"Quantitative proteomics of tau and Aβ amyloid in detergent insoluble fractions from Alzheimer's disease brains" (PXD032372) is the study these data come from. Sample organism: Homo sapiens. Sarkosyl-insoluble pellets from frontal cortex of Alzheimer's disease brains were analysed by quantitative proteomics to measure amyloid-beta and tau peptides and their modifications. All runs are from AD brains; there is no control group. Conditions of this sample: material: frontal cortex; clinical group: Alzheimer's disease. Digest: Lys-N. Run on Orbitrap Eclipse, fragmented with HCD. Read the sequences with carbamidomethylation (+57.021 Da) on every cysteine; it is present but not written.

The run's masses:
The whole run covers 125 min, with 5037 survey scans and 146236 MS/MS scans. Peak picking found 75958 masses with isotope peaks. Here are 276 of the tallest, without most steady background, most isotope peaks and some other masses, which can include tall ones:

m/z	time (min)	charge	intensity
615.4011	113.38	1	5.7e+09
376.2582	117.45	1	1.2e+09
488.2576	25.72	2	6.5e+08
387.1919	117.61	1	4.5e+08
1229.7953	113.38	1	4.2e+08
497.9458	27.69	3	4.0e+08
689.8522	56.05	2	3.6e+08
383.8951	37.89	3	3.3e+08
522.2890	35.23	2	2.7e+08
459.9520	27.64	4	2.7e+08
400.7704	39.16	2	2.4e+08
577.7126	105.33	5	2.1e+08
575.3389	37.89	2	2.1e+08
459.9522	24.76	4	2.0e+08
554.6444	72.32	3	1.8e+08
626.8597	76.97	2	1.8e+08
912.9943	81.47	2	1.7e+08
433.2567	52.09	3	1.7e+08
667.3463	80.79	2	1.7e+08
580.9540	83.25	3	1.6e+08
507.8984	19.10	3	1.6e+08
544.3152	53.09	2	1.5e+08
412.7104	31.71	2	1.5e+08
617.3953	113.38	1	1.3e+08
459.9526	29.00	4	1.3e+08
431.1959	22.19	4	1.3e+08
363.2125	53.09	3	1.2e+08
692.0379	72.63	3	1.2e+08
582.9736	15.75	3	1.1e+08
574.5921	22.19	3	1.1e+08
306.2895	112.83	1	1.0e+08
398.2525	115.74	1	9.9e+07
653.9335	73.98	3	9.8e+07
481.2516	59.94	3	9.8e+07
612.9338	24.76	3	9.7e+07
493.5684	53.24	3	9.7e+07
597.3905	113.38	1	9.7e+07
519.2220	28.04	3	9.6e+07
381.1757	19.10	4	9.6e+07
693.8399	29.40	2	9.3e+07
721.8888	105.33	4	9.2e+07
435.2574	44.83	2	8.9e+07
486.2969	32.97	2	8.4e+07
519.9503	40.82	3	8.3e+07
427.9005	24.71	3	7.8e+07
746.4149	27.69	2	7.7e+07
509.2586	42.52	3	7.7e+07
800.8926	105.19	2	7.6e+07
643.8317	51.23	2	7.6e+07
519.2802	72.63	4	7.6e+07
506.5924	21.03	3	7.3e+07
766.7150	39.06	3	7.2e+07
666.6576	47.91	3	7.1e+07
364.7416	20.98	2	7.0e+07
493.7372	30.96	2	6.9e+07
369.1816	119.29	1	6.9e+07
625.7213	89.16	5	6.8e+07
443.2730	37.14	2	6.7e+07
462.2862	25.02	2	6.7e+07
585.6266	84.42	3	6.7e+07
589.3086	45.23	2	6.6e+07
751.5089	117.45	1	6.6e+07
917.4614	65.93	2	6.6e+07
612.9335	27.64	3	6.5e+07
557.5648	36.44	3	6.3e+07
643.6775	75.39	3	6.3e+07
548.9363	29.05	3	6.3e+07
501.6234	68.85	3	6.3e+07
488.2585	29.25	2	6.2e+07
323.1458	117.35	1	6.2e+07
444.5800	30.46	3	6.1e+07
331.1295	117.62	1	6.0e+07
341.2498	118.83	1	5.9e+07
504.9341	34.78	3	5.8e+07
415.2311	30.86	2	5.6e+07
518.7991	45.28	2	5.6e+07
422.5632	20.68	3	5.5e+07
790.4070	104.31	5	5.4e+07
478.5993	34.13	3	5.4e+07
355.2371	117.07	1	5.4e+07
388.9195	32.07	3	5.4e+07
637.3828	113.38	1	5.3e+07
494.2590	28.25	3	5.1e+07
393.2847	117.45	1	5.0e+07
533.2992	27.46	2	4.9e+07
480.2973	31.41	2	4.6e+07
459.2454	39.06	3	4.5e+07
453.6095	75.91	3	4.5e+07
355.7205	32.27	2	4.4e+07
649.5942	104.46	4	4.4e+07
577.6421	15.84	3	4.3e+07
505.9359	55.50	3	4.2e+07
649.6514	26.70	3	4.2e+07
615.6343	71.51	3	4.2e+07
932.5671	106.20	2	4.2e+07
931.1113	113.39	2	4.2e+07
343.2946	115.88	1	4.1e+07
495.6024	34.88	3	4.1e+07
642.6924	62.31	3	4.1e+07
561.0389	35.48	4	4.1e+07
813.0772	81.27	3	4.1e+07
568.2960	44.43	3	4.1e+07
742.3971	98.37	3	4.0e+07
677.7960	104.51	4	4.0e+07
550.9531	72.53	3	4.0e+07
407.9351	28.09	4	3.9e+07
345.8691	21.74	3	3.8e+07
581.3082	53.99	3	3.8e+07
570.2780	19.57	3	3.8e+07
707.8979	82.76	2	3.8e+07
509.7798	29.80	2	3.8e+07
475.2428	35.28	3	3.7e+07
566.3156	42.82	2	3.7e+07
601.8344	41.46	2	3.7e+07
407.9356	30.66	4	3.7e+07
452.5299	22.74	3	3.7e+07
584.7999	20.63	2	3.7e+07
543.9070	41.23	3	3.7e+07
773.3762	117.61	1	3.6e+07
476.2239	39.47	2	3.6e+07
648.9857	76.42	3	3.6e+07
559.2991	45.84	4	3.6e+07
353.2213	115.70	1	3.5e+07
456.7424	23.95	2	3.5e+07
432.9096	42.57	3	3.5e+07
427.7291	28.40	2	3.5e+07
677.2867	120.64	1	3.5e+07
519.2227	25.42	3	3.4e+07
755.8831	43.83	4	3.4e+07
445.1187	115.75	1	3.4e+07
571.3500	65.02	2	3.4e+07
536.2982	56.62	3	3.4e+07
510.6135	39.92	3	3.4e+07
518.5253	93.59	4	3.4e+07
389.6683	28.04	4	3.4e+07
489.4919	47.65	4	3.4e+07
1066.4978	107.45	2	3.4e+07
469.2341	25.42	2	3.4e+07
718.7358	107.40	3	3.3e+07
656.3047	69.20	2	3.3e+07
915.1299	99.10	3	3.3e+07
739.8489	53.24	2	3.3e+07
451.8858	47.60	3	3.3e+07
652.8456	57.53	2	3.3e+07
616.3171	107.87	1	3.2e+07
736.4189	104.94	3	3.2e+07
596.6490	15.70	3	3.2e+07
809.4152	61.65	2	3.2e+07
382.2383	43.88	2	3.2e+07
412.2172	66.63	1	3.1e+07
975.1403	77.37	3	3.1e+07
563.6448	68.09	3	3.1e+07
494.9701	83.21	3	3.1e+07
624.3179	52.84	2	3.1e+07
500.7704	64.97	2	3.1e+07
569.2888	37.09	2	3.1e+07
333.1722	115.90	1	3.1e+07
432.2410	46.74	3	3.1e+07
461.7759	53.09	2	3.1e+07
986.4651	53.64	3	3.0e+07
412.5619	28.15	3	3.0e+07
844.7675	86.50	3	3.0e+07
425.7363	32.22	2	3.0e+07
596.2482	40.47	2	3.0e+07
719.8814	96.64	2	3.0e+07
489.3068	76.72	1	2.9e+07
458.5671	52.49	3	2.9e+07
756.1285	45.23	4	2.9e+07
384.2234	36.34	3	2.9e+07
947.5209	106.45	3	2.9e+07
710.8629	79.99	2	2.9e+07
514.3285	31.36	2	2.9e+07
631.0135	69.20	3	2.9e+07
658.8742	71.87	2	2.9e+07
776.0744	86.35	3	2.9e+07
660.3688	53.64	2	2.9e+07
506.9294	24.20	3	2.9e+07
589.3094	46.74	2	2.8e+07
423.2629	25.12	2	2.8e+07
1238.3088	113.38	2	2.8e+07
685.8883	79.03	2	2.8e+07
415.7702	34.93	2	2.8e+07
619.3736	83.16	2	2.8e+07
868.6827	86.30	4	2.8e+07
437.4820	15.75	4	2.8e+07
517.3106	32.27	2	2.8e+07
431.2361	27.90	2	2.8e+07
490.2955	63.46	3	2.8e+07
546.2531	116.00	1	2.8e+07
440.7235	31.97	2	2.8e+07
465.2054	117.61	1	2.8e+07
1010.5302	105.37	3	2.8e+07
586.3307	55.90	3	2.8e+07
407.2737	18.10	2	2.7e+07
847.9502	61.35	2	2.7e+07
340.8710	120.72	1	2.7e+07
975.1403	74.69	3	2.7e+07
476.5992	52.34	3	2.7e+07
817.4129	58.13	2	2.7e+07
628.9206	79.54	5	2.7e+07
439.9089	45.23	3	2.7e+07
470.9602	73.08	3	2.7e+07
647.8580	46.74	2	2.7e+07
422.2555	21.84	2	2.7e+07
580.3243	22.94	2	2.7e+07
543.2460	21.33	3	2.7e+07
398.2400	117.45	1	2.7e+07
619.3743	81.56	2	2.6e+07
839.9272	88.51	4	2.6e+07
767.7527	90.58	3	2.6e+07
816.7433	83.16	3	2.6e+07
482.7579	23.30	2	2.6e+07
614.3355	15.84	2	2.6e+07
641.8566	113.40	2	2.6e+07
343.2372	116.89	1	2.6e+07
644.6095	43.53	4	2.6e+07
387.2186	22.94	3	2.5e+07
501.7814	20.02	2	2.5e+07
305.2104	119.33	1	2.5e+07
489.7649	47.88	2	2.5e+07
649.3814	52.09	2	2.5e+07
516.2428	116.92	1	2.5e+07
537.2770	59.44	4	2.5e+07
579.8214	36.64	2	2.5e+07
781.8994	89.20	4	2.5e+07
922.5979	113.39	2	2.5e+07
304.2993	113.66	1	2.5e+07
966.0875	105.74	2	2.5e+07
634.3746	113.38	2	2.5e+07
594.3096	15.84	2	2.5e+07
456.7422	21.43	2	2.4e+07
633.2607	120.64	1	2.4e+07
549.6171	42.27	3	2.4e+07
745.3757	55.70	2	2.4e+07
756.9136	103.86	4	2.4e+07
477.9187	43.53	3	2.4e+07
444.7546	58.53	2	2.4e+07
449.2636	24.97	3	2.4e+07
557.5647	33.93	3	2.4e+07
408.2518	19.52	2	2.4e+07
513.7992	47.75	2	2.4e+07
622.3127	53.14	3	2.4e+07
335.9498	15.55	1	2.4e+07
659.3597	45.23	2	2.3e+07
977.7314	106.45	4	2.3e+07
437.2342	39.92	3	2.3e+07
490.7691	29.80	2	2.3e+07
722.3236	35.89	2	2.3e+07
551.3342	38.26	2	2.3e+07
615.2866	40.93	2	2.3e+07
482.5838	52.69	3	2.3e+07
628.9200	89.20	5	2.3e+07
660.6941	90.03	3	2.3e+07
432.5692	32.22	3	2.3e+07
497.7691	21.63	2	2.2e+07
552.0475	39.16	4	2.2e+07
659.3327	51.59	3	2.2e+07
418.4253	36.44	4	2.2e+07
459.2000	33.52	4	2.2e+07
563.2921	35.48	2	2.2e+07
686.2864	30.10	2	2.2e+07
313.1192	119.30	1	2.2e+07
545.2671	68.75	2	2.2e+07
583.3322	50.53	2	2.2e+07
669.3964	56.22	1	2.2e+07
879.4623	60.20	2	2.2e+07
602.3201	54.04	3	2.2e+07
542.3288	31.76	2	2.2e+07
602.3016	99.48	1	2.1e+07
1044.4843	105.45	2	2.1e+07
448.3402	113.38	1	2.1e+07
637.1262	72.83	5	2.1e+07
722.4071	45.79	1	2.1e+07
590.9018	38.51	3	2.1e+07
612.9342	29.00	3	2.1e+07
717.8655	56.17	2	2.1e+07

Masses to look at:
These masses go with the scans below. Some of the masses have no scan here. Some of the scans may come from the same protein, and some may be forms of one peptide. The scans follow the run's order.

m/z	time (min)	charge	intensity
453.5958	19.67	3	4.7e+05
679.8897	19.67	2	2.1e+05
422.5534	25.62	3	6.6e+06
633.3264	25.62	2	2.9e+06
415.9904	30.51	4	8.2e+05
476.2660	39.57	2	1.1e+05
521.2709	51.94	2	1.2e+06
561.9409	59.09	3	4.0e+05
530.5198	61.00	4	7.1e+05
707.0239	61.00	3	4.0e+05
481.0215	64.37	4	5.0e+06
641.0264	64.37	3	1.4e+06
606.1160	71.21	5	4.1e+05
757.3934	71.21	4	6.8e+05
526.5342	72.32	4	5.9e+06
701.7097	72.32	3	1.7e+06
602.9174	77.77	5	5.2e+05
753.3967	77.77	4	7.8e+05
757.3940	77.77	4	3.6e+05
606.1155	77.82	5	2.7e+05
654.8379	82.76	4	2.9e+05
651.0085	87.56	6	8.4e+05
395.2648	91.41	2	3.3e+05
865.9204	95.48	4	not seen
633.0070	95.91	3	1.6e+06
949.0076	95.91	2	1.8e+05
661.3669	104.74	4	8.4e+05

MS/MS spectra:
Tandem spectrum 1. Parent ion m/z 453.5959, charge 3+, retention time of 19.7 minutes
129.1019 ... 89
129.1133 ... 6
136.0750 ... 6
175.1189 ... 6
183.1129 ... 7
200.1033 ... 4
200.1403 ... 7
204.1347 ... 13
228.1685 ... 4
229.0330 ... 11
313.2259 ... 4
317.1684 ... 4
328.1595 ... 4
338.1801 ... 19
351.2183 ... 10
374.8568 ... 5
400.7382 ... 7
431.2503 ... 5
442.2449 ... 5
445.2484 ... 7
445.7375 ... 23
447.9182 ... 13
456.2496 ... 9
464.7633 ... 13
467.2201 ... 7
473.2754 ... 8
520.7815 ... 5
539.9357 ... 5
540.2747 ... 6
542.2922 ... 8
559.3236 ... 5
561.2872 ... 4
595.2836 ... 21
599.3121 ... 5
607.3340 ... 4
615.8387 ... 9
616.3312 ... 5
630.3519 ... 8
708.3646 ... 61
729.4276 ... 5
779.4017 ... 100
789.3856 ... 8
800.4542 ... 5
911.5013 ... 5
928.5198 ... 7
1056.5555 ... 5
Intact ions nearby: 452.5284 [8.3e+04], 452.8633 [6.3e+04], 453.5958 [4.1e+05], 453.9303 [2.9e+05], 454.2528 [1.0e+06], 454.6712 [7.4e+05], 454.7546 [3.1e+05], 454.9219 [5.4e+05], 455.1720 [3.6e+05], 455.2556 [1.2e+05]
Sequences that fit: {"KERTTIAQQVKG": "firm"}
Source protein: Vesicle-fusing ATPase (NSF, P46459)
Fragment annotation:
immonium R: 129.1133
y2: 204.1347
internal-AQQ: 328.1595
b7^2+: 400.7382
p-NH3^3+: 447.9182
b8-NH3^2+: 456.2496
b8^2+: 464.7633
y9^2+: 473.2754
y5-NH3: 542.2922
y5: 559.3236
b5-NH3: 599.3121
y11-NH3^2+: 607.3340
y11^2+: 615.8387
b5: 616.3312
y6: 630.3519
b6: 729.4276
b7: 800.4542
b8-NH3: 911.5013
b8: 928.5198

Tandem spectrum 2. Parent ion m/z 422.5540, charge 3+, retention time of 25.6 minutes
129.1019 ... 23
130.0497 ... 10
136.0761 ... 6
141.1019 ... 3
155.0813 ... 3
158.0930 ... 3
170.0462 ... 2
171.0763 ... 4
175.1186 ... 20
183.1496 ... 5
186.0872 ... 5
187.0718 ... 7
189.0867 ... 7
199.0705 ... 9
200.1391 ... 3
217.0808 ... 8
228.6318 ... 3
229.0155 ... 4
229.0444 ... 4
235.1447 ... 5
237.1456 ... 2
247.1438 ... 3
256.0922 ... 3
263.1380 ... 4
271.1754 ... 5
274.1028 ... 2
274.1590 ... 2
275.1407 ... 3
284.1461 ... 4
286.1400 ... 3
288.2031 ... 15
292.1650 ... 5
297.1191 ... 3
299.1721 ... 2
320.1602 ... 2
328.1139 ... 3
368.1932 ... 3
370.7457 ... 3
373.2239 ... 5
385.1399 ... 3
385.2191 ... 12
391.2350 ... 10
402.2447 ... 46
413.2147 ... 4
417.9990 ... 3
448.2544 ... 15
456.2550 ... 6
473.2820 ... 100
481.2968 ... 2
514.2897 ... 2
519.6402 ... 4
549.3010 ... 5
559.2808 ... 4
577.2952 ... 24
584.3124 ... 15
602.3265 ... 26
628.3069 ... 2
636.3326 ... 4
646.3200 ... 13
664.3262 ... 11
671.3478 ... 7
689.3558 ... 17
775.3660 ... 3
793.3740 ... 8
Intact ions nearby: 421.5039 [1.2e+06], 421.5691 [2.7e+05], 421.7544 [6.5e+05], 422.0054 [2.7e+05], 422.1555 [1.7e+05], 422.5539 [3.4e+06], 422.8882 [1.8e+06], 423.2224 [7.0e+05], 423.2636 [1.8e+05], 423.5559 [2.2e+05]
Sequences that fit: {"KYVGESEANIR": "firm"}
Source protein: Vesicle-fusing ATPase (NSF, P46459)
Fragment annotation:
immonium Y: 136.0761
y1-NH3: 158.0930
y1: 175.1186
internal-AN: 186.0872
internal-GE: 187.0718
internal-ES-CO: 189.0867
internal-ES-H2O: 199.0705
internal-ES: 217.0808
y4-NH3^2+: 228.6318
internal-YV-CO: 235.1447
y4^2+: 237.1456
internal-GES-H2O: 256.0922
internal-YV: 263.1380
y2-NH3: 271.1754
internal-GES: 274.1028
b2-H2O: 274.1590
b2-NH3: 275.1407
internal-VGE: 286.1400
y2: 288.2031
b2: 292.1650
internal-ANI: 299.1721
internal-YVG: 320.1602
b3-H2O: 373.2239
y3-NH3: 385.2191
b3: 391.2350
y3: 402.2447
b4: 448.2544
y4-NH3: 456.2550
y4: 473.2820
a5: 549.3010
b5-H2O: 559.2808
b5: 577.2952
y5-H2O: 584.3124
y5: 602.3265
a6: 636.3326
b6-H2O: 646.3200
b6: 664.3262
y6-H2O: 671.3478
y6: 689.3558
b7-H2O: 775.3660
b7: 793.3740

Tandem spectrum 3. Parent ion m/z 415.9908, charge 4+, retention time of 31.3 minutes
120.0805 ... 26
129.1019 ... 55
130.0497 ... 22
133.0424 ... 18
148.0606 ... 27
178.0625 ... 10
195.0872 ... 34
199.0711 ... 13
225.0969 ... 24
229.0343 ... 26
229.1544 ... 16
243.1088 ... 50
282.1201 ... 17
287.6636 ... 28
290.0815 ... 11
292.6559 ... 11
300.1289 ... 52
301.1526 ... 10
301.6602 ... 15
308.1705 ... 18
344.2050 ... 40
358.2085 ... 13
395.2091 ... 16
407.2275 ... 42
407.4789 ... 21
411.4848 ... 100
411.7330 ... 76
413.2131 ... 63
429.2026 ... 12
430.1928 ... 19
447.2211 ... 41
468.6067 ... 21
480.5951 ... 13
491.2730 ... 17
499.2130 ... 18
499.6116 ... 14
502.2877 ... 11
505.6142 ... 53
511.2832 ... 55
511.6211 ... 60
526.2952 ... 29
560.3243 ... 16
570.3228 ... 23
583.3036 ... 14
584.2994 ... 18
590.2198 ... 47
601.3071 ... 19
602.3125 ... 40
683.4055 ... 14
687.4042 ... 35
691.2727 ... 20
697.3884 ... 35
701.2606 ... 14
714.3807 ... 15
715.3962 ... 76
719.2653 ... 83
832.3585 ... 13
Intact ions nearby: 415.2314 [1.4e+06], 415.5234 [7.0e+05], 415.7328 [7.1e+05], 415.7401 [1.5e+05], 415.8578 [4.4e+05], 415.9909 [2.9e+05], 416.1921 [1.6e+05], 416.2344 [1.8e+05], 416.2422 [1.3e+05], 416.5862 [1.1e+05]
Sequences that fit: no peptide assigned
Seems to contain ions of: KGDECELLGHS, charge 3, m/z 415.52; its peaks: y2 243.1088, y3 300.1289, b3 301.1526, y4 413.2131, b4 430.1928, y5 526.2952, b5 590.2198, b6 719.2653

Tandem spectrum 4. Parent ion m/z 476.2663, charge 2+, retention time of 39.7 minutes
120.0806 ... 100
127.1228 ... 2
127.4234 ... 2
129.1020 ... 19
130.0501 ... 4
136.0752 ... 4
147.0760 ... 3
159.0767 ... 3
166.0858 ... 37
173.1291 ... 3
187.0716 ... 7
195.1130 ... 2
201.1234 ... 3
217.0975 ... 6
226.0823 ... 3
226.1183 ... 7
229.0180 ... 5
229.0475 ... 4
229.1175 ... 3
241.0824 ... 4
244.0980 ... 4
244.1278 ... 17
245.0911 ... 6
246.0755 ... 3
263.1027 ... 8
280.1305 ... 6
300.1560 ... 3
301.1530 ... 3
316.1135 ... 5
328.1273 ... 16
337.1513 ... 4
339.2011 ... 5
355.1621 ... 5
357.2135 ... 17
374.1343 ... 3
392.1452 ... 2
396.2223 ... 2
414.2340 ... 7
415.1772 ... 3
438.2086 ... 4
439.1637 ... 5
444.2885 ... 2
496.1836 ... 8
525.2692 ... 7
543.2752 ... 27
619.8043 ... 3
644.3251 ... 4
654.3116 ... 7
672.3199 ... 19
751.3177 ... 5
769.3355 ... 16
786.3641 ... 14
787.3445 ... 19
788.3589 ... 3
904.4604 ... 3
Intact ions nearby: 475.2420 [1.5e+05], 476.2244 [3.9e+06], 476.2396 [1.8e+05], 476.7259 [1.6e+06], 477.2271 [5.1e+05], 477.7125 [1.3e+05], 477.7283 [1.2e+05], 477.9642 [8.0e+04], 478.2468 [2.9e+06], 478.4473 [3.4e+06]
Sequences that fit: no peptide assigned
Seems to contain ions of: KDLGEENF, charge 2, m/z 476.22; its peaks: y1 166.0858, b2 244.1278, y2 280.1305, b3 357.2135, b4 414.2340, b5 543.2752, b6 672.3199, b7 786.3641

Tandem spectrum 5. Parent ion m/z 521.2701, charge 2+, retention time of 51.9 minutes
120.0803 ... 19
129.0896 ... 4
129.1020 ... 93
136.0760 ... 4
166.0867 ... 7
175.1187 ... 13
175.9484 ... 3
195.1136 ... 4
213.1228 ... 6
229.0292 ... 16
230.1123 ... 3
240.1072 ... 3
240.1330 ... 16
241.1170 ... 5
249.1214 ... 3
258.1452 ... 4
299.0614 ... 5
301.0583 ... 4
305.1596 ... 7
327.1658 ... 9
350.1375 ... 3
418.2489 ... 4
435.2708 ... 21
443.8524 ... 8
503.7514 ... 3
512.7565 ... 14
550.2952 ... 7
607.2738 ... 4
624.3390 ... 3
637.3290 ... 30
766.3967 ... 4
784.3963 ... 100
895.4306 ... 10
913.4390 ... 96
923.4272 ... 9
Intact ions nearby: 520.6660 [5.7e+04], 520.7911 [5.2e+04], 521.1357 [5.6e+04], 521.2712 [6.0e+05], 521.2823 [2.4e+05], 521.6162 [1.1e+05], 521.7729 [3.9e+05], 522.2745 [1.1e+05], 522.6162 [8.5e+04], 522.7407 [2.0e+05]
Sequences that fit: {"KEFSDIFR": "firm"}
Source protein: Vesicle-fusing ATPase (NSF, P46459)
Fragment annotation:
immonium F: 120.0803
y1: 175.1187
b2-H2O: 240.1330
b2-NH3: 241.1170
b2: 258.1452
y2-NH3: 305.1596
y3-NH3: 418.2489
y3: 435.2708
p-NH3^2+: 512.7565
y4: 550.2952
b5: 607.2738
y5: 637.3290
y6: 784.3963
y7-H2O: 895.4306
y7: 913.4390

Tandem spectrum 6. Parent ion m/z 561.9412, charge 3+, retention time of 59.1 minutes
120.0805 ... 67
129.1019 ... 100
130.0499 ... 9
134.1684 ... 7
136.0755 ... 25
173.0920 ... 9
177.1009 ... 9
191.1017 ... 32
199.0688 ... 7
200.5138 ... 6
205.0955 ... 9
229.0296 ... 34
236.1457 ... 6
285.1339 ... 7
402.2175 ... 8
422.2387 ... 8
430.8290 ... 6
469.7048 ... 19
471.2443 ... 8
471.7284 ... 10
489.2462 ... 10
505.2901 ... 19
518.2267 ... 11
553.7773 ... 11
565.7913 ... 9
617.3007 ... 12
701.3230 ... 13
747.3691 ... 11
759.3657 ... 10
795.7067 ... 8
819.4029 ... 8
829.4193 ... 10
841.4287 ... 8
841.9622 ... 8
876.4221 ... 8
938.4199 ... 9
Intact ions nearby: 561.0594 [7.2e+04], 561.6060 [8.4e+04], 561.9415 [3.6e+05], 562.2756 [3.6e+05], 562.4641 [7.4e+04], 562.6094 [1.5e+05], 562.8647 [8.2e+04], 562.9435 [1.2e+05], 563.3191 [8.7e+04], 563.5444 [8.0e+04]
Sequences that fit: {"KICSPDKMIGFSETA": "good"}
Source protein: Vesicle-fusing ATPase (NSF, P46459)
Fragment annotation:
immonium F: 120.0805
y2-H2O: 173.0920
y2: 191.1017
b3: 402.2175
b4-H2O: 471.2443
b8-H2O^2+: 471.7284
b4: 489.2462
b10^2+: 565.7913
b6: 701.3230
b13^2+: 747.3691
b7: 829.4193

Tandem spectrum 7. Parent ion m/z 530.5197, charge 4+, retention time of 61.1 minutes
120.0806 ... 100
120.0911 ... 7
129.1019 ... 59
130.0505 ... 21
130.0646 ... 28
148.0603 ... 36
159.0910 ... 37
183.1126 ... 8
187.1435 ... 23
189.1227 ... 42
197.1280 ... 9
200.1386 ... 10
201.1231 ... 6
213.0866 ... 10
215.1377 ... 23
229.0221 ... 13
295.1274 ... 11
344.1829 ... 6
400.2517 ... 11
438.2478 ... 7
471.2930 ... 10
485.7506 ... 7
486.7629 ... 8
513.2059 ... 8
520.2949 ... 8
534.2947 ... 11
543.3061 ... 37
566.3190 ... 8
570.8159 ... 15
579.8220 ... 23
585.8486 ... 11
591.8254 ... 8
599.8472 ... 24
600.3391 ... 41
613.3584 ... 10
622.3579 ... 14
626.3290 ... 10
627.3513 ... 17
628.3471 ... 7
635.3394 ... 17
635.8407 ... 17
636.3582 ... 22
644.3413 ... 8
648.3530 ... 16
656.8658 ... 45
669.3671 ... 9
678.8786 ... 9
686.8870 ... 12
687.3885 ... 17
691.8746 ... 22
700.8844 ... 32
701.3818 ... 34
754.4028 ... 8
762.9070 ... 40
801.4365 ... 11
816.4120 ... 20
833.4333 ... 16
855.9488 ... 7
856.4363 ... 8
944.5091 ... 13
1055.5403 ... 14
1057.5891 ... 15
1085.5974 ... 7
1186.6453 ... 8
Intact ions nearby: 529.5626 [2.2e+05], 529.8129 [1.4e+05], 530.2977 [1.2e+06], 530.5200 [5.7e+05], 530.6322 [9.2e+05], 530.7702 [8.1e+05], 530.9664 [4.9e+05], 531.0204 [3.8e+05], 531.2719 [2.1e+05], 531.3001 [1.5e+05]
Sequences that fit: {"KTKENRQSIINPDWNFE": "firm"}
Source protein: Vesicle-fusing ATPase (NSF, P46459)
Fragment annotation:
immonium F: 120.0806
y1-H2O: 130.0505
y1: 148.0603
immonium W: 159.0910
y2: 295.1274
b11^3+: 438.2478
b8^2+: 486.7629
internal-NPDW: 513.2059
b9-H2O^2+: 534.2947
b9^2+: 543.3061
b10^2+: 599.8472
b11-NH3^2+: 648.3530
b11^2+: 656.8658
b13-NH3^2+: 754.4028
b13^2+: 762.9070
b14^2+: 855.9488
b9: 1085.5974
Probably mixed in: KASLAETDKITLEVA, charge 3, m/z 530.30; its peaks: y2 189.1227, b2 200.1386, b4 400.2517, b5 471.2930, b7 701.3818, b8 816.4120, b10 1057.5891

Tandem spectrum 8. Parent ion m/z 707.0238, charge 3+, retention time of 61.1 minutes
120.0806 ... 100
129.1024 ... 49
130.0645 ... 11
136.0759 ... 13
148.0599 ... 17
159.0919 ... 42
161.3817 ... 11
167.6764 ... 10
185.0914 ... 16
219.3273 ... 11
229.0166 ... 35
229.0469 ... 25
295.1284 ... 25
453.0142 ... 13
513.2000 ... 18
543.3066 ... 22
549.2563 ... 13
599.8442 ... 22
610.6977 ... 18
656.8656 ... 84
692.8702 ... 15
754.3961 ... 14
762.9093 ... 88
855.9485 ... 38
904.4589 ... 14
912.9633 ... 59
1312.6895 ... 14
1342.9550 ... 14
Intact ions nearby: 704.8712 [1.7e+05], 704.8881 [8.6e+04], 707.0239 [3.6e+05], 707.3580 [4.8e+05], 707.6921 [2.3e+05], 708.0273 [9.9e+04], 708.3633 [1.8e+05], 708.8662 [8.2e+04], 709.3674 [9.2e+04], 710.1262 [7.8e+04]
Same neutral mass as scan 7, at another charge and at about the same time. The peaks in common include scan 7's b9^2+, b10^2+, b11^2+, b13^2+, b14^2+, y1 and y2.
Sequences that fit: {"KTKENRQSIINPDWNFE": "good"}
Source protein: Vesicle-fusing ATPase (NSF, P46459)
Fragment annotation:
immonium F: 120.0806
y1: 148.0599
immonium W: 159.0919
y2: 295.1284
b9^2+: 543.3066
b10^2+: 599.8442
b11^2+: 656.8656
b13-NH3^2+: 754.3961
b13^2+: 762.9093
b14^2+: 855.9485
b15-NH3^2+: 904.4589
b15^2+: 912.9633

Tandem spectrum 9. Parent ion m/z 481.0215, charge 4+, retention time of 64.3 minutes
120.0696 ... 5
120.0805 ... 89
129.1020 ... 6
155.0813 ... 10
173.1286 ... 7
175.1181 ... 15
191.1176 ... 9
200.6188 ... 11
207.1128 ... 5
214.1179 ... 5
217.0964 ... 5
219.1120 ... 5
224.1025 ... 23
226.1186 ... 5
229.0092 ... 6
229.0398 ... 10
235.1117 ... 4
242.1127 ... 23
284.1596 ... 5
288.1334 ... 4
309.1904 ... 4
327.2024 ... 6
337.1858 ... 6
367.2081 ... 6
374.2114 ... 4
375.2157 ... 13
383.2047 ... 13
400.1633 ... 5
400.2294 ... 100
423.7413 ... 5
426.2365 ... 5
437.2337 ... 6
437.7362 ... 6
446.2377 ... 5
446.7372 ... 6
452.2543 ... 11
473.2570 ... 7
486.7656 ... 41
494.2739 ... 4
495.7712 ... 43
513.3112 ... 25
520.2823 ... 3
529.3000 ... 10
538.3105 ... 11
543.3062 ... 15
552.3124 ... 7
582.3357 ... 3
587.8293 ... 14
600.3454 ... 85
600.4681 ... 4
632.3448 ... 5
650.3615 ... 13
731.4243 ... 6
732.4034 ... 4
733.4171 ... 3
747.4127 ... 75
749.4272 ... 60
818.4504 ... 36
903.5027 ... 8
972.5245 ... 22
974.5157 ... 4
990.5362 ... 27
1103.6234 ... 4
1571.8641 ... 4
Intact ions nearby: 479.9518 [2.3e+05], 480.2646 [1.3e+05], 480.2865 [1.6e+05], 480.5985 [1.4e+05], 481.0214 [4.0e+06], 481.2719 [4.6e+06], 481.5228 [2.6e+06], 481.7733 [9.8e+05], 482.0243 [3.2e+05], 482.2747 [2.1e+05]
Sequences that fit: {"KTHPSVVPGSIAFSLPQR": "firm"}
Source protein: Vesicle-fusing ATPase (NSF, P46459)
Fragment annotation:
immonium F: 120.0805
internal-PG: 155.0813
y1: 175.1181
internal-AF-CO: 191.1176
y3^2+: 200.6188
internal-AF: 219.1120
internal-PGS-H2O: 224.1025
internal-PQ: 226.1186
internal-PGS: 242.1127
internal-PSV: 284.1596
b3: 367.2081
y6^2+: 374.2114
b7^2+: 375.2157
y3-NH3: 383.2047
y3: 400.2294
b8^2+: 423.7413
internal-SLPQ: 426.2365
b9^2+: 452.2543
b10-H2O^2+: 486.7656
b10^2+: 495.7712
y4: 513.3112
b11-H2O^2+: 543.3062
b11^2+: 552.3124
y5-H2O: 582.3357
b12^2+: 587.8293
y5: 600.3454
b6-H2O: 632.3448
b6: 650.3615
b7-H2O: 731.4243
b7-NH3: 732.4034
y6: 747.4127
b7: 749.4272
y7: 818.4504
b9: 903.5027
b10-H2O: 972.5245
b10: 990.5362
b11: 1103.6234

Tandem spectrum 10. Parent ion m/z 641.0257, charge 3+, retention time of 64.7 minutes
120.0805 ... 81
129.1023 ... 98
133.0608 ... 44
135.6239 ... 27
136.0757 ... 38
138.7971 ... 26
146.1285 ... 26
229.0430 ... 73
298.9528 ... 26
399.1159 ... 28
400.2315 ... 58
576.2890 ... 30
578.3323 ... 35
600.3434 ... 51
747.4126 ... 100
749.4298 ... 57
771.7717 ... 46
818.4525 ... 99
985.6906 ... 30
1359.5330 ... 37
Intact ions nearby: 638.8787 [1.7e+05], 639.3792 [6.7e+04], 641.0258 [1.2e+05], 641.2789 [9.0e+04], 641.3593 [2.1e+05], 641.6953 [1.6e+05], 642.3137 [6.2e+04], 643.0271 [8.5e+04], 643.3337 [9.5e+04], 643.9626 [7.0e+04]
Same neutral mass as scan 9, in a different charge state and at about the same time. Recurring here: scan 9's b7, y3, y5, y6 and y7.
Sequences that fit: {"KTHPSVVPGSIAFSLPQR": "good"}
Source protein: Vesicle-fusing ATPase (NSF, P46459)
Fragment annotation:
immonium F: 120.0805
y3: 400.2315
y5: 600.3434
y6: 747.4126
b7: 749.4298
y7: 818.4525

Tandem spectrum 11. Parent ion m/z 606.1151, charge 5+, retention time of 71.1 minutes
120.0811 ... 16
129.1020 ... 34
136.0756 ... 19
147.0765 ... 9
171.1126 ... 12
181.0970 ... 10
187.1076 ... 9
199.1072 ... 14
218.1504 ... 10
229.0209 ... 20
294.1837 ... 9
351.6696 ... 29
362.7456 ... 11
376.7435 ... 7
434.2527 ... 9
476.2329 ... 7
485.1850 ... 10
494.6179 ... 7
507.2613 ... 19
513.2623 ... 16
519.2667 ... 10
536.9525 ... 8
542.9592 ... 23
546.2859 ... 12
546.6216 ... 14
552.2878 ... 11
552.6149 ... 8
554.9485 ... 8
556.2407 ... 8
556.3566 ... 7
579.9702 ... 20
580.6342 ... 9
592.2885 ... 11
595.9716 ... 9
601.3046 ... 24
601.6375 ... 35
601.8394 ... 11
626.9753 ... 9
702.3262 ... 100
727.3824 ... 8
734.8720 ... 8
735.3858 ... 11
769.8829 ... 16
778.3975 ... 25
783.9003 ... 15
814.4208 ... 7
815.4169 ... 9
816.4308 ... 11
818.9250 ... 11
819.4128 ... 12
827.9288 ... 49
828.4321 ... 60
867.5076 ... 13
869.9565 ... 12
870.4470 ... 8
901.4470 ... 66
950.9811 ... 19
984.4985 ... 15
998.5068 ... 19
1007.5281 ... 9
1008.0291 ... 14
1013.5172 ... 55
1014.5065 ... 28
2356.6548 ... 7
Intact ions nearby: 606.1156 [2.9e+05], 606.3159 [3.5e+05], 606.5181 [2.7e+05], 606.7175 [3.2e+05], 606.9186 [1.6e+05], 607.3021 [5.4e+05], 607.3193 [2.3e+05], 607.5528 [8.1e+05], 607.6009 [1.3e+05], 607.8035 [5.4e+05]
Sequences that fit: {"KRVATPVDWKDGDSVM(ox)VLPTIPEEEAK": "firm"}
Source protein: Peroxiredoxin-6 (PRDX6, P30041)
Fragment annotation:
y1-H2O: 129.1020
internal-VA: 171.1126
internal-TP-H2O: 181.0970
internal-SV: 187.1076
internal-TP: 199.1072
y2: 218.1504
y6^2+: 351.6696
b7^2+: 376.7435
b8^2+: 434.2527
y4: 476.2329
internal-PEEE: 485.1850
y9^2+: 507.2613
b14^3+: 519.2667
b15^3+: 552.2878
b5: 556.3566
b16^3+: 601.3046
b16^3+ isotope: 601.6375
y6: 702.3262
y13-H2O^2+: 727.3824
b13^2+: 734.8720
b14-NH3^2+: 769.8829
b14^2+: 778.3975
y7: 815.4169
b15-H2O^2+: 818.9250
b15-NH3^2+: 819.4128
b15^2+: 827.9288
b15^2+ isotope: 828.4321
b8: 867.5076
b16^2+: 901.4470
b17^2+: 950.9811
b18-H2O^2+: 998.5068
b18^2+: 1007.5281
b18^2+ isotope: 1008.0291
y9: 1013.5172

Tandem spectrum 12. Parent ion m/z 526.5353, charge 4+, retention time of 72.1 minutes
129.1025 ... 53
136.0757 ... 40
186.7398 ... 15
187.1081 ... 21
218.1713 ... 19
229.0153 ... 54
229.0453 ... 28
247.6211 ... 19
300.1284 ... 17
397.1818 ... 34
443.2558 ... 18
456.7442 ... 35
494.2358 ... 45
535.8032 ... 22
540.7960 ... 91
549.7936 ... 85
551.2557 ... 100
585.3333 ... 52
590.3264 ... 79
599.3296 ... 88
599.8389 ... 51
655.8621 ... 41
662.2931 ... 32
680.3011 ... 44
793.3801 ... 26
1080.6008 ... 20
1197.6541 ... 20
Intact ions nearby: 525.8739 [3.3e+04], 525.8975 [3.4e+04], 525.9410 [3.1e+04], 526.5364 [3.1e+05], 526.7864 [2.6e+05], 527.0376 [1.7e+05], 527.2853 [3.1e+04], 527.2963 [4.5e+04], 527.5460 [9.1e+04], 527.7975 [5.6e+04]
Sequences that fit: {"KNSDRTPLVSVLLEGPPHSG": "good"}
Source protein: Vesicle-fusing ATPase (NSF, P46459)
Fragment annotation:
internal-VS: 187.1081
y5^2+: 247.6211
y3: 300.1284
y4: 397.1818
b8^2+: 456.7442
y5: 494.2358
b10-H2O^2+: 540.7960
b10^2+: 549.7936
y6: 551.2557
b11-H2O^2+: 590.3264
b11^2+: 599.3296
b12^2+: 655.8621
y7-H2O: 662.2931
y7: 680.3011
y8: 793.3801
b11: 1197.6541

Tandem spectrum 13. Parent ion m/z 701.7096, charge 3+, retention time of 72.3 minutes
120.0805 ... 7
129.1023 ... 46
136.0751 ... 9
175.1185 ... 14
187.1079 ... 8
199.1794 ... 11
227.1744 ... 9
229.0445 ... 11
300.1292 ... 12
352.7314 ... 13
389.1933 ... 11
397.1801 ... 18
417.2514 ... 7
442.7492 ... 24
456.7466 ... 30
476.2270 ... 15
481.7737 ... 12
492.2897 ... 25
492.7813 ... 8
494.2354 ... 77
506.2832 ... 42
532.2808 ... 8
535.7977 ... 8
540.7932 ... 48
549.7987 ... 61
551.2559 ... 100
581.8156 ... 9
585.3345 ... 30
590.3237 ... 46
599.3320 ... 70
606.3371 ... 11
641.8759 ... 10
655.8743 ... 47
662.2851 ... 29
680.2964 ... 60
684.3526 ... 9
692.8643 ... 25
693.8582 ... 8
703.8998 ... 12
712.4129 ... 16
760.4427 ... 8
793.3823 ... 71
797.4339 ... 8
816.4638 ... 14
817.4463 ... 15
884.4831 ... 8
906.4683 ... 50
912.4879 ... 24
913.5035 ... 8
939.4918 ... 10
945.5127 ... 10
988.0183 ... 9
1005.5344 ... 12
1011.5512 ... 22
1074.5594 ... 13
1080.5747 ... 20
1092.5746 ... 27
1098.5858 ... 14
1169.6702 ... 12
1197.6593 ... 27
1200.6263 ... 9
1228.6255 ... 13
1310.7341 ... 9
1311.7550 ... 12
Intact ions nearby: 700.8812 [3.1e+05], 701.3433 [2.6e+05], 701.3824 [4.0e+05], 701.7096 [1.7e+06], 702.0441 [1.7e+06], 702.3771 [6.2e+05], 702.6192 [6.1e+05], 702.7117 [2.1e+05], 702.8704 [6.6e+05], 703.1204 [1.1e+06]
Same neutral mass as scan 12, in a different charge state and at about the same time. Shared peaks include that scan's b11^2+, b12^2+, y3, y4, y5, y6, y7 and y8.
Sequences that fit: {"KNSDRTPLVSVLLEGPPHSG": "firm"}
Source protein: Vesicle-fusing ATPase (NSF, P46459)
Fragment annotation:
internal-VS: 187.1079
internal-LL-CO: 199.1794
internal-LL: 227.1744
y3: 300.1292
internal-GPPH: 389.1933
y4: 397.1801
b8^2+: 456.7466
y5-H2O: 476.2270
y5: 494.2354
b9^2+: 506.2832
b10-H2O^2+: 540.7932
b10^2+: 549.7987
y6: 551.2559
b11-H2O^2+: 590.3237
b11^2+: 599.3320
b12^2+: 655.8743
y7-H2O: 662.2851
y7: 680.2964
b13-NH3^2+: 703.8998
b13^2+: 712.4129
y8: 793.3823
y9: 906.4683
b8: 912.4879
y19^2+: 988.0183
y10: 1005.5344
b9: 1011.5512
y11-H2O: 1074.5594
b10-H2O: 1080.5747
y11: 1092.5746
b10: 1098.5858
b11: 1197.6593
b12: 1310.7341

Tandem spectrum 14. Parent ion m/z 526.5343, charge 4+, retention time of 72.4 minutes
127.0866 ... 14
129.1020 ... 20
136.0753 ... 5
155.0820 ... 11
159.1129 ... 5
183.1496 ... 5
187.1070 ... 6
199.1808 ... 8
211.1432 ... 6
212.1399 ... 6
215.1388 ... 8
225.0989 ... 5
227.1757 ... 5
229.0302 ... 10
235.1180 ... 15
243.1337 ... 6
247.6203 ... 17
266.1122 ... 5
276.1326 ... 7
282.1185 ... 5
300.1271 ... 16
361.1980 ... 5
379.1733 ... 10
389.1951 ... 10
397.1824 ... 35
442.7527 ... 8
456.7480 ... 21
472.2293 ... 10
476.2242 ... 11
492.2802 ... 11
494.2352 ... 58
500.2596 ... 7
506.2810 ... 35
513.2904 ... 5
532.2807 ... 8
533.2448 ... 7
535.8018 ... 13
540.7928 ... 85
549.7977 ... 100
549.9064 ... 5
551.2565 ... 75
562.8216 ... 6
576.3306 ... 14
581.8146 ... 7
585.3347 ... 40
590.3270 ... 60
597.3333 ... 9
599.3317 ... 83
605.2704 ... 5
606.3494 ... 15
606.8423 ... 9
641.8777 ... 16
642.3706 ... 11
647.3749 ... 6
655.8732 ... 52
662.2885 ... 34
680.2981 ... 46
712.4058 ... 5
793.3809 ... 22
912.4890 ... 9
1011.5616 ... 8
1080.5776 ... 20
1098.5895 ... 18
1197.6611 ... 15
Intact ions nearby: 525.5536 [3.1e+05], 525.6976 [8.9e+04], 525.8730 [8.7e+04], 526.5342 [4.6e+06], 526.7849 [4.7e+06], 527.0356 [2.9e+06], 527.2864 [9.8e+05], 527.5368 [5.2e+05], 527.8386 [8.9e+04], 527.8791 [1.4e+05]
Same neutral mass as scan 13, at another charge and at about the same time. Recurring here: that scan's b11^2+, b12^2+, y3, y4, y5, y6, y7 and y8.
Sequences that fit: {"KNSDRTPLVSVLLEGPPHSG": "firm"}
Source protein: Vesicle-fusing ATPase (NSF, P46459)
Fragment annotation:
internal-GP-CO: 127.0866
internal-GP: 155.0820
internal-VS-CO: 159.1129
internal-PL-CO: 183.1496
internal-VS: 187.1070
internal-LL-CO: 199.1808
internal-PL: 211.1432
internal-LE-CO: 215.1388
internal-HS: 225.0989
internal-LL: 227.1757
internal-PH: 235.1180
internal-LE: 243.1337
y5^2+: 247.6203
y6^2+: 276.1326
y3-H2O: 282.1185
y3: 300.1271
y4-H2O: 379.1733
internal-GPPH: 389.1951
y4: 397.1824
b8^2+: 456.7480
y5-H2O: 476.2242
y5: 494.2352
b9^2+: 506.2810
y6-H2O: 533.2448
b10-H2O^2+: 540.7928
b10^2+: 549.7977
y6: 551.2565
b11-H2O^2+: 590.3270
b11^2+: 599.3317
b12^2+: 655.8732
y7-H2O: 662.2885
y7: 680.2981
y8: 793.3809
b8: 912.4890
b9: 1011.5616
b10-H2O: 1080.5776
b10: 1098.5895
b11: 1197.6611

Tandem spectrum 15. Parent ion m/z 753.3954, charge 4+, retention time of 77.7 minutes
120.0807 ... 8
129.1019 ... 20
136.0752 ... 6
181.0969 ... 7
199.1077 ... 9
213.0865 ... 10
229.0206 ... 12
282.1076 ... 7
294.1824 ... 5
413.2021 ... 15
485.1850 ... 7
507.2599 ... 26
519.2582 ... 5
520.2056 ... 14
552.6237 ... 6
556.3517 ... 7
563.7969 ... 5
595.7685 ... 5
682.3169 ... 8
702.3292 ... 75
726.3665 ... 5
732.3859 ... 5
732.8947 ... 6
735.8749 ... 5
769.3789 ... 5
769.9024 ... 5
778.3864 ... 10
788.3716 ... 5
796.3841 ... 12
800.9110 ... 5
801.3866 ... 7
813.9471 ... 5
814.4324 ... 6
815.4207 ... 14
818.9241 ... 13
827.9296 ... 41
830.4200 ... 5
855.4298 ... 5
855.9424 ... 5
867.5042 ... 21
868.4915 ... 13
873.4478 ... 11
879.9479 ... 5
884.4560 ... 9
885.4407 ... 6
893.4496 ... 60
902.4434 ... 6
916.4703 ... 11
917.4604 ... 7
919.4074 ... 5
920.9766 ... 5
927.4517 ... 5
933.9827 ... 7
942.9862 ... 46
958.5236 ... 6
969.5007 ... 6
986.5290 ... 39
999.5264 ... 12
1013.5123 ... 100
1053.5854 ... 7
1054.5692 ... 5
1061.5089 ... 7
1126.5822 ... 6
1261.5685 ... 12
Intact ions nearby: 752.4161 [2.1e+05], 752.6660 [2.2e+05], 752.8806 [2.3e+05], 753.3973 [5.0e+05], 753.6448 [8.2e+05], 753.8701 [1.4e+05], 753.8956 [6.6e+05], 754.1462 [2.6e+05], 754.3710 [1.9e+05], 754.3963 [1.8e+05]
Against scan 11, this peptide measures about 15.99 Da lighter. Shared peaks include that scan's b8, b14^2+, b14^3+, b15^2+, y6, y7, y9 and y9^2+. Moved by the same mass, divided by the ion's charge: that scan's b16^2+ to 893.4496, b17^2+ to 942.9862, b18^2+ to 999.5264.
Sequences that fit: {"KRVATPVDWKDGDSVMVLPTIPEEEAK": "good"}
Source protein: Peroxiredoxin-6 (PRDX6, P30041)
Fragment annotation:
y1-H2O: 129.1019
internal-TP-H2O: 181.0969
internal-TP: 199.1077
internal-TPVD: 413.2021
internal-PEEE: 485.1850
y9^2+: 507.2599
b14^3+: 519.2582
b5: 556.3517
y10^2+: 563.7969
y6: 702.3292
b13-NH3^2+: 726.3665
b14-H2O^2+: 769.3789
b14^2+: 778.3864
y7: 815.4207
b15-H2O^2+: 818.9241
b15^2+: 827.9296
b8: 867.5042
b16-H2O^2+: 884.4560
b16^2+: 893.4496
y8: 916.4703
b17-H2O^2+: 933.9827
b17^2+: 942.9862
b18^2+: 999.5264
y9: 1013.5123
b9: 1053.5854
y10: 1126.5822

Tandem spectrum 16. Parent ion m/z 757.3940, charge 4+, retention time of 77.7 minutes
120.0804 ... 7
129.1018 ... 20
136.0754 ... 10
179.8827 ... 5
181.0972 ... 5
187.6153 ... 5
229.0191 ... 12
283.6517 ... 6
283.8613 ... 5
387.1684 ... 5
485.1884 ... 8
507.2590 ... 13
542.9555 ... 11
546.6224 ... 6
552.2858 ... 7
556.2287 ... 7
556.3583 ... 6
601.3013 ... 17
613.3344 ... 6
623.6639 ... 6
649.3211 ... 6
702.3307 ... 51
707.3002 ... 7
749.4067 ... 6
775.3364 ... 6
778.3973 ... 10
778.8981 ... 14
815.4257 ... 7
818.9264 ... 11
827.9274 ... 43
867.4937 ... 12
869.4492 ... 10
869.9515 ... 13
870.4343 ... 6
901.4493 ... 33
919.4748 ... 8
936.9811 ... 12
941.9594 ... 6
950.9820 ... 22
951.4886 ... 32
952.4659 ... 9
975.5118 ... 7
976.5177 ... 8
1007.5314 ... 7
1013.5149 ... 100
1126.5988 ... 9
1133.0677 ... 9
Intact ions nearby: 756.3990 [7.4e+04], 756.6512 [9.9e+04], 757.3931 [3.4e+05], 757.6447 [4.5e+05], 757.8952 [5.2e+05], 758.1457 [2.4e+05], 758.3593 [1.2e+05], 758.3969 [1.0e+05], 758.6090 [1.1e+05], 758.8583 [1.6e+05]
Same neutral mass as scan 11, at another charge, but 7 min later. Shared peaks include that scan's b16^2+, b16^3+, b17^2+, b18^2+, y6, y7, y9 and y9^2+.
Sequences that fit: {"KRVATPVDWKDGDSVM(ox)VLPTIPEEEAK": "good"}
Source protein: Peroxiredoxin-6 (PRDX6, P30041)
Fragment annotation:
y1-H2O: 129.1018
internal-PEEE: 485.1884
y9^2+: 507.2590
b15^3+: 552.2858
internal-PEEEA: 556.2287
b5: 556.3583
b16^3+: 601.3013
y11^2+: 613.3344
y6: 702.3307
b14^2+: 778.3973
b14^2+ isotope: 778.8981
y7: 815.4257
b15-H2O^2+: 818.9264
b15^2+: 827.9274
b8: 867.4937
b16^2+: 901.4493
b17-H2O^2+: 941.9594
b17^2+: 950.9820
b17^2+ isotope: 951.4886
b18^2+: 1007.5314
y9: 1013.5149
y10: 1126.5988

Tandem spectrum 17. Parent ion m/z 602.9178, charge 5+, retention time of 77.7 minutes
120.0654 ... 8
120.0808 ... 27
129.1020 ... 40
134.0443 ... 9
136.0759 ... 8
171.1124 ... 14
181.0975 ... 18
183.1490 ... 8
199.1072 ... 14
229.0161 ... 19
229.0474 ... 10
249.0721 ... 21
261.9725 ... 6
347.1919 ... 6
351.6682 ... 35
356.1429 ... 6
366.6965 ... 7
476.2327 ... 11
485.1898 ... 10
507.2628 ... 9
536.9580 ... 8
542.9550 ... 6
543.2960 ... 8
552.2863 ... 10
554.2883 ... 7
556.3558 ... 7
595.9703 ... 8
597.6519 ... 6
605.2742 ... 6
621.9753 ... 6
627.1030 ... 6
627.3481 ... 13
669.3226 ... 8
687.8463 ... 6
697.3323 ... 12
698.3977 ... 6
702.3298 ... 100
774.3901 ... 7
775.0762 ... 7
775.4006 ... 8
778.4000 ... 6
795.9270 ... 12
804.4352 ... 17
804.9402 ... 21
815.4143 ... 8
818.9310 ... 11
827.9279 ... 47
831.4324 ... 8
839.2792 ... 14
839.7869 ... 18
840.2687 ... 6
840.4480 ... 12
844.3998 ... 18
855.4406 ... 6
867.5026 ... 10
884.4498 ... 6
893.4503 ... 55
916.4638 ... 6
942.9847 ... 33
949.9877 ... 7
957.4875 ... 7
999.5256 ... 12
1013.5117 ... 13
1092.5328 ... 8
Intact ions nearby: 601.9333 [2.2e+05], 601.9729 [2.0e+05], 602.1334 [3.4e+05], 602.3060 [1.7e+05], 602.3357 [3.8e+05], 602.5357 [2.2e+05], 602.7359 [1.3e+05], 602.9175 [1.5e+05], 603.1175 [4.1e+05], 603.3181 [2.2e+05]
Same neutral mass as scan 15, at another charge and at about the same time. The peaks in common include scan 15's b16^2+, b17^2+, b18^2+, y6, y7, y8, y9 and y9^2+.
Sequences that fit: {"KRVATPVDWKDGDSVMVLPTIPEEEAK": "firm"}
Source protein: Peroxiredoxin-6 (PRDX6, P30041)
Fragment annotation:
y1-H2O: 129.1020
internal-VA: 171.1124
internal-TP-H2O: 181.0975
internal-TP: 199.1072
y3: 347.1919
y6^2+: 351.6682
internal-PEE: 356.1429
y4: 476.2327
internal-PEEE: 485.1898
y9^2+: 507.2628
b15^3+: 552.2863
b5: 556.3558
b16^3+: 595.9703
y5: 605.2742
y6: 702.3298
b14^2+: 778.4000
y7: 815.4143
b15-H2O^2+: 818.9310
b15^2+: 827.9279
b8: 867.5026
b16-H2O^2+: 884.4498
b16^2+: 893.4503
y8: 916.4638
b17^2+: 942.9847
b18^2+: 999.5256
y9: 1013.5117

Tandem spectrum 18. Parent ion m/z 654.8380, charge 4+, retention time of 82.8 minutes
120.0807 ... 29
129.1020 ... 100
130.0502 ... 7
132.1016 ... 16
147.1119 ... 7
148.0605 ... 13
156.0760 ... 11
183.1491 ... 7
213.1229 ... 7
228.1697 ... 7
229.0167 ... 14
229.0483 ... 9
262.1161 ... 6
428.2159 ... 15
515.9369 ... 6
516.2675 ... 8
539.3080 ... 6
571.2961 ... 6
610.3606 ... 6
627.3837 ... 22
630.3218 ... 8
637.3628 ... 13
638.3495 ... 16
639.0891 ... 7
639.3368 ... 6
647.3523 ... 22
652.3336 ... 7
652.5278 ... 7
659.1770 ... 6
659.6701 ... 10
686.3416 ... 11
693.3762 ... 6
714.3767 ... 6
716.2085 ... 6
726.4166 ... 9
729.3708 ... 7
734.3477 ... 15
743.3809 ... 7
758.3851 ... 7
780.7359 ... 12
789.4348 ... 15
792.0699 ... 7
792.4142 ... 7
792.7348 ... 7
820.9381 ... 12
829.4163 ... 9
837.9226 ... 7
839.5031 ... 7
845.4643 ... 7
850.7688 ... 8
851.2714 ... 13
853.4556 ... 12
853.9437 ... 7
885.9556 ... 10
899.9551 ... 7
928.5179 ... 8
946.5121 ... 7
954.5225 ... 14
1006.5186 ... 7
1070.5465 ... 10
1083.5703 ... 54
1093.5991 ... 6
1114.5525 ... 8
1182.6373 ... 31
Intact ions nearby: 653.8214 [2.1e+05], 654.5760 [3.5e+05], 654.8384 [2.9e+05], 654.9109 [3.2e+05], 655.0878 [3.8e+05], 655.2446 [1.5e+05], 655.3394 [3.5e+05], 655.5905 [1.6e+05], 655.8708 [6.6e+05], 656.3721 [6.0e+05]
Sequences that fit: {"KNFSGAELEGLVRAAQSTAM(ox)NRHI": "good"}
Source protein: Vesicle-fusing ATPase (NSF, P46459)
Fragment annotation:
immonium F: 120.0807
y1: 132.1016
y4: 539.3080
y5: 686.3416
y6-CH4SO: 693.3762
b7: 734.3477
y22^3+: 792.0699
y14^2+: 792.4142
y15^2+: 820.9381
b8-H2O: 829.4163
y18^2+: 1006.5186
y20^2+: 1070.5465

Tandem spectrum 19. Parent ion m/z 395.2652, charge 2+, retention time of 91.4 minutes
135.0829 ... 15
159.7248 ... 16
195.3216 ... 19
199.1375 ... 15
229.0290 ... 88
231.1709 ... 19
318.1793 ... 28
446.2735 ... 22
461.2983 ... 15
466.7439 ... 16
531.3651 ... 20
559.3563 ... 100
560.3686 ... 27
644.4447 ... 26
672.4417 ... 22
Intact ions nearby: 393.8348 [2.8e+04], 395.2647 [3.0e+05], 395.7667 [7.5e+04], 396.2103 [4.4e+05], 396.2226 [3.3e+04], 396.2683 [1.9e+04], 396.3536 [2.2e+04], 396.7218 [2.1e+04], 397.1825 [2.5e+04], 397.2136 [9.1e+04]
Sequences that fit: {"KLFGLLV": "good"}
Source protein: Vesicle-fusing ATPase (NSF, P46459)
Fragment annotation:
y2: 231.1709
internal-LFG: 318.1793
b4: 446.2735
a5: 531.3651
b5: 559.3563
a6: 644.4447
b6: 672.4417

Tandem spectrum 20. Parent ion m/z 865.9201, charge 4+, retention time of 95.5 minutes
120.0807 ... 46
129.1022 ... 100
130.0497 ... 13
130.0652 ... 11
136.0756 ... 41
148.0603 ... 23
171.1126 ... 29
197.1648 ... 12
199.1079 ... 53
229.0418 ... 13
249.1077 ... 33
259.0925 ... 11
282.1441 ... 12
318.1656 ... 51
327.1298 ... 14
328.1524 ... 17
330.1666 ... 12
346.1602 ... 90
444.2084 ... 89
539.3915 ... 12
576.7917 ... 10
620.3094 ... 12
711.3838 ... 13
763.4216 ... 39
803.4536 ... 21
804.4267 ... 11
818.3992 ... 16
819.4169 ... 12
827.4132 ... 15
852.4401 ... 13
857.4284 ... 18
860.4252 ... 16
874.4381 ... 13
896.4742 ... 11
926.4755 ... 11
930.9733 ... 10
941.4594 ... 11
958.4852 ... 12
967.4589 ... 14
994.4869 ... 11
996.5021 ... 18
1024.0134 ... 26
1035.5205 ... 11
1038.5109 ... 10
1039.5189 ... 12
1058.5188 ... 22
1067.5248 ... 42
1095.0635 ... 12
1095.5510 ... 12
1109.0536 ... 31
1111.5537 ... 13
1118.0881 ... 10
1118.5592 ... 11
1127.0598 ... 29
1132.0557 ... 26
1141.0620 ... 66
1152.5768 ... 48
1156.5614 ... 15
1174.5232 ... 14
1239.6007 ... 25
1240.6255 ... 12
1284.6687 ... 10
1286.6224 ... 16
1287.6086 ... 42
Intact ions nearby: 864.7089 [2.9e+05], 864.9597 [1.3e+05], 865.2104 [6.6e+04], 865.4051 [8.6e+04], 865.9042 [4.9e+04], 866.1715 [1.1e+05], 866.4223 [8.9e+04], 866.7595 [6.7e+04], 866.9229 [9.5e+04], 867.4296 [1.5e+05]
Sequences that fit: {"KLIALSIDSVEDHLAWSKDINAYNCEEPTE": "good"}
Source protein: Peroxiredoxin-6 (PRDX6, P30041)
Fragment annotation:
y1-H2O: 130.0497
immonium Y: 136.0756
y1: 148.0603
y2: 249.1077
y3-H2O: 328.1524
y3: 346.1602
b5: 539.3915
b13^2+: 711.3838

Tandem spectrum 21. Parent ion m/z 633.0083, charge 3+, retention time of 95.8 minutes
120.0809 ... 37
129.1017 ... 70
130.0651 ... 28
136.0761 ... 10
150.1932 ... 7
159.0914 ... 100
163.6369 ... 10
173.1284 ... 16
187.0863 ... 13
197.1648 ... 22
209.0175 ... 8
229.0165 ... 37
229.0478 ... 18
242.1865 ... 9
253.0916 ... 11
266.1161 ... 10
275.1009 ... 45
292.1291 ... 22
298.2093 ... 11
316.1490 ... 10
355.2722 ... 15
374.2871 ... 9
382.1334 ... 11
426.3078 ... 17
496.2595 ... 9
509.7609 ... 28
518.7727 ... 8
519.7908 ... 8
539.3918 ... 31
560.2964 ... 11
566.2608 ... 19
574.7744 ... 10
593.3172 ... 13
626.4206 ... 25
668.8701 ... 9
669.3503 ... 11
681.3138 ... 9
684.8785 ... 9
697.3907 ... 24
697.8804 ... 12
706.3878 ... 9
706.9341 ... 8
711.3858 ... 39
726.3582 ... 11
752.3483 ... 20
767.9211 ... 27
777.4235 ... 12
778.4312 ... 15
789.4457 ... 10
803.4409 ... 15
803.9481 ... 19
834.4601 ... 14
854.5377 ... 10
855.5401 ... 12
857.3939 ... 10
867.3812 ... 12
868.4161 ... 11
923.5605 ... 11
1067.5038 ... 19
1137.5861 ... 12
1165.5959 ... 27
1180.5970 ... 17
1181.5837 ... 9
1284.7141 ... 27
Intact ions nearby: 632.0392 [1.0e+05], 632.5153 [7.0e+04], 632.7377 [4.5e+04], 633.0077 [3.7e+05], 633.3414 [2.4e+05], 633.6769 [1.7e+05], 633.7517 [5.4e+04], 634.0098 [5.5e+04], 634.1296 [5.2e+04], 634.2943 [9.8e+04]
Sequences that fit: {"KLIALSIDSVEDHLAWS": "firm"}
Source protein: Peroxiredoxin-6 (PRDX6, P30041)
Fragment annotation:
immonium W: 159.0914
b2: 242.1865
y2: 292.1291
internal-SID: 316.1490
b3: 355.2722
internal-EDH: 382.1334
b4: 426.3078
b5: 539.3918
b6: 626.4206
b13^2+: 711.3858
b14^2+: 767.9211
b15^2+: 803.4409
b15^2+ isotope: 803.9481
b8: 854.5377
y7: 857.3939
b9-H2O: 923.5605
b12: 1284.7141

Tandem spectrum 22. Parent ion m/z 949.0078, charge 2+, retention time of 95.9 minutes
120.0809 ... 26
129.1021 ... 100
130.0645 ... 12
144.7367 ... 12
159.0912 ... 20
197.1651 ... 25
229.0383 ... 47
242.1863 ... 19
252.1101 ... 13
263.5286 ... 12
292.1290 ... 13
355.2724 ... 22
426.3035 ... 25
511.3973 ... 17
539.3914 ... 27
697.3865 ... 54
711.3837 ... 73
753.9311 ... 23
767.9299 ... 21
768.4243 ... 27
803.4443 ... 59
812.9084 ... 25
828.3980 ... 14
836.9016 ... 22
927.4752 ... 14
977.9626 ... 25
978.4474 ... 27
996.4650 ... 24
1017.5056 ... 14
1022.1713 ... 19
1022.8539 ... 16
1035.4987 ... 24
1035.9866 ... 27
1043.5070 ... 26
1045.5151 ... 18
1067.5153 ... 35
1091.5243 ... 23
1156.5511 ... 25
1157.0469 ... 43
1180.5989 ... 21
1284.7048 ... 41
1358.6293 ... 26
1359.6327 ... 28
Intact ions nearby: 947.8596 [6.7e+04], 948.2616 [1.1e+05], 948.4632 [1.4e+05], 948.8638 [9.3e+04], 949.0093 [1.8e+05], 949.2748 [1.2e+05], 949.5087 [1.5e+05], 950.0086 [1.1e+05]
Same neutral mass as scan 21, at another charge and at about the same time. Recurring here: that scan's b3, b4, b5, b12, b13^2+, b14^2+, b15^2+ and y2.
Sequences that fit: {"KLIALSIDSVEDHLAWS": "firm"}
Source protein: Peroxiredoxin-6 (PRDX6, P30041)
Fragment annotation:
immonium W: 159.0912
b2: 242.1863
y2: 292.1290
b3: 355.2724
b4: 426.3035
a5: 511.3973
b5: 539.3914
b13^2+: 711.3837
b14^2+: 767.9299
b15^2+: 803.4443
b12: 1284.7048
y12: 1358.6293
y12 isotope: 1359.6327

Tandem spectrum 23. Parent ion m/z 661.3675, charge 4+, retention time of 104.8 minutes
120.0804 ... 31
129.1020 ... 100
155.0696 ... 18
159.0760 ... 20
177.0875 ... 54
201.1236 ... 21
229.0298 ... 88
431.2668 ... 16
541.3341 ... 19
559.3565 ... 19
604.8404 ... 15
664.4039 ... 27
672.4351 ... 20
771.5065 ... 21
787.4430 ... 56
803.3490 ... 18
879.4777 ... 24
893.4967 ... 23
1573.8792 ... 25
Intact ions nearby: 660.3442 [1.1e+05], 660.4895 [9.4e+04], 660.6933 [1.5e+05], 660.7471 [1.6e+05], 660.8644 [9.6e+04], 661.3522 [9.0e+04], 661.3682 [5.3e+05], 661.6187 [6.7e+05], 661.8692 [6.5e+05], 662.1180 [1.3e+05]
Sequences that fit: {"KLFGLLVKDIEAMDPSILKGEPATG": "good"}
Source protein: Vesicle-fusing ATPase (NSF, P46459)
Fragment annotation:
immonium F: 120.0804
y2-H2O: 159.0760
y2: 177.0875
internal-SI: 201.1236
internal-LFGL: 431.2668
b5: 559.3565
b12^2+: 664.4039
b6: 672.4351
b7: 771.5065
b14^2+: 787.4430
b16^2+: 879.4777
b14: 1573.8792

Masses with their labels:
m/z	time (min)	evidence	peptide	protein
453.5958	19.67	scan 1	KERTTIAQQVKG	NSF
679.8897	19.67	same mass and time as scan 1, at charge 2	KERTTIAQQVKG	NSF
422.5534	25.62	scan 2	KYVGESEANIR	NSF
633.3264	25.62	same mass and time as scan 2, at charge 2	KYVGESEANIR	NSF
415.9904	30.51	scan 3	unlabelled	-
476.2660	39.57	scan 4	unlabelled	-
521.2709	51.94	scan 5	KEFSDIFR	NSF
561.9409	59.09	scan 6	KICSPDKMIGFSETA	NSF
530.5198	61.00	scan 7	KTKENRQSIINPDWNFE	NSF
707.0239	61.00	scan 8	KTKENRQSIINPDWNFE	NSF
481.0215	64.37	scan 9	KTHPSVVPGSIAFSLPQR	NSF
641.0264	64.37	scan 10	KTHPSVVPGSIAFSLPQR	NSF
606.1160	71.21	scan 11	KRVATPVDWKDGDSVM(ox)VLPTIPEEEAK	PRDX6
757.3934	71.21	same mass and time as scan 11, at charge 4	KRVATPVDWKDGDSVM(ox)VLPTIPEEEAK	PRDX6
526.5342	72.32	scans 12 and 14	KNSDRTPLVSVLLEGPPHSG	NSF
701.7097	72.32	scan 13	KNSDRTPLVSVLLEGPPHSG	NSF
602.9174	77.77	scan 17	KRVATPVDWKDGDSVMVLPTIPEEEAK	PRDX6
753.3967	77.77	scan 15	KRVATPVDWKDGDSVMVLPTIPEEEAK	PRDX6
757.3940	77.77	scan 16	KRVATPVDWKDGDSVM(ox)VLPTIPEEEAK	PRDX6
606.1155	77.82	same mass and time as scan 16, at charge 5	KRVATPVDWKDGDSVM(ox)VLPTIPEEEAK	PRDX6
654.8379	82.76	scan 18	KNFSGAELEGLVRAAQSTAM(ox)NRHI	NSF
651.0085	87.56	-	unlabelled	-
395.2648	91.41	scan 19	KLFGLLV	NSF
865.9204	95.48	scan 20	KLIALSIDSVEDHLAWSKDINAYNCEEPTE	PRDX6
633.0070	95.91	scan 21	KLIALSIDSVEDHLAWS	PRDX6
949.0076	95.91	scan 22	KLIALSIDSVEDHLAWS	PRDX6
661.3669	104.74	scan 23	KLFGLLVKDIEAMDPSILKGEPATG	NSF

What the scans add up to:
- Scans 1, 2, 5, 6, 7, 8, 9, 10, 12, 13, 14, 18, 19 and 23: 10 peptides of Vesicle-fusing ATPase (NSF, P46459). These scans cover residues 50-67, 143-167, 200-216, 225-232, 293-303, 434-457, 529-548, 566-580 and 689-700 of its 744 residues.
- Scans 11, 15, 16, 17, 20, 21 and 22: 3 peptides of Peroxiredoxin-6 (PRDX6, P30041). These scans cover residues 67-96 and 173-199 of its 224 residues.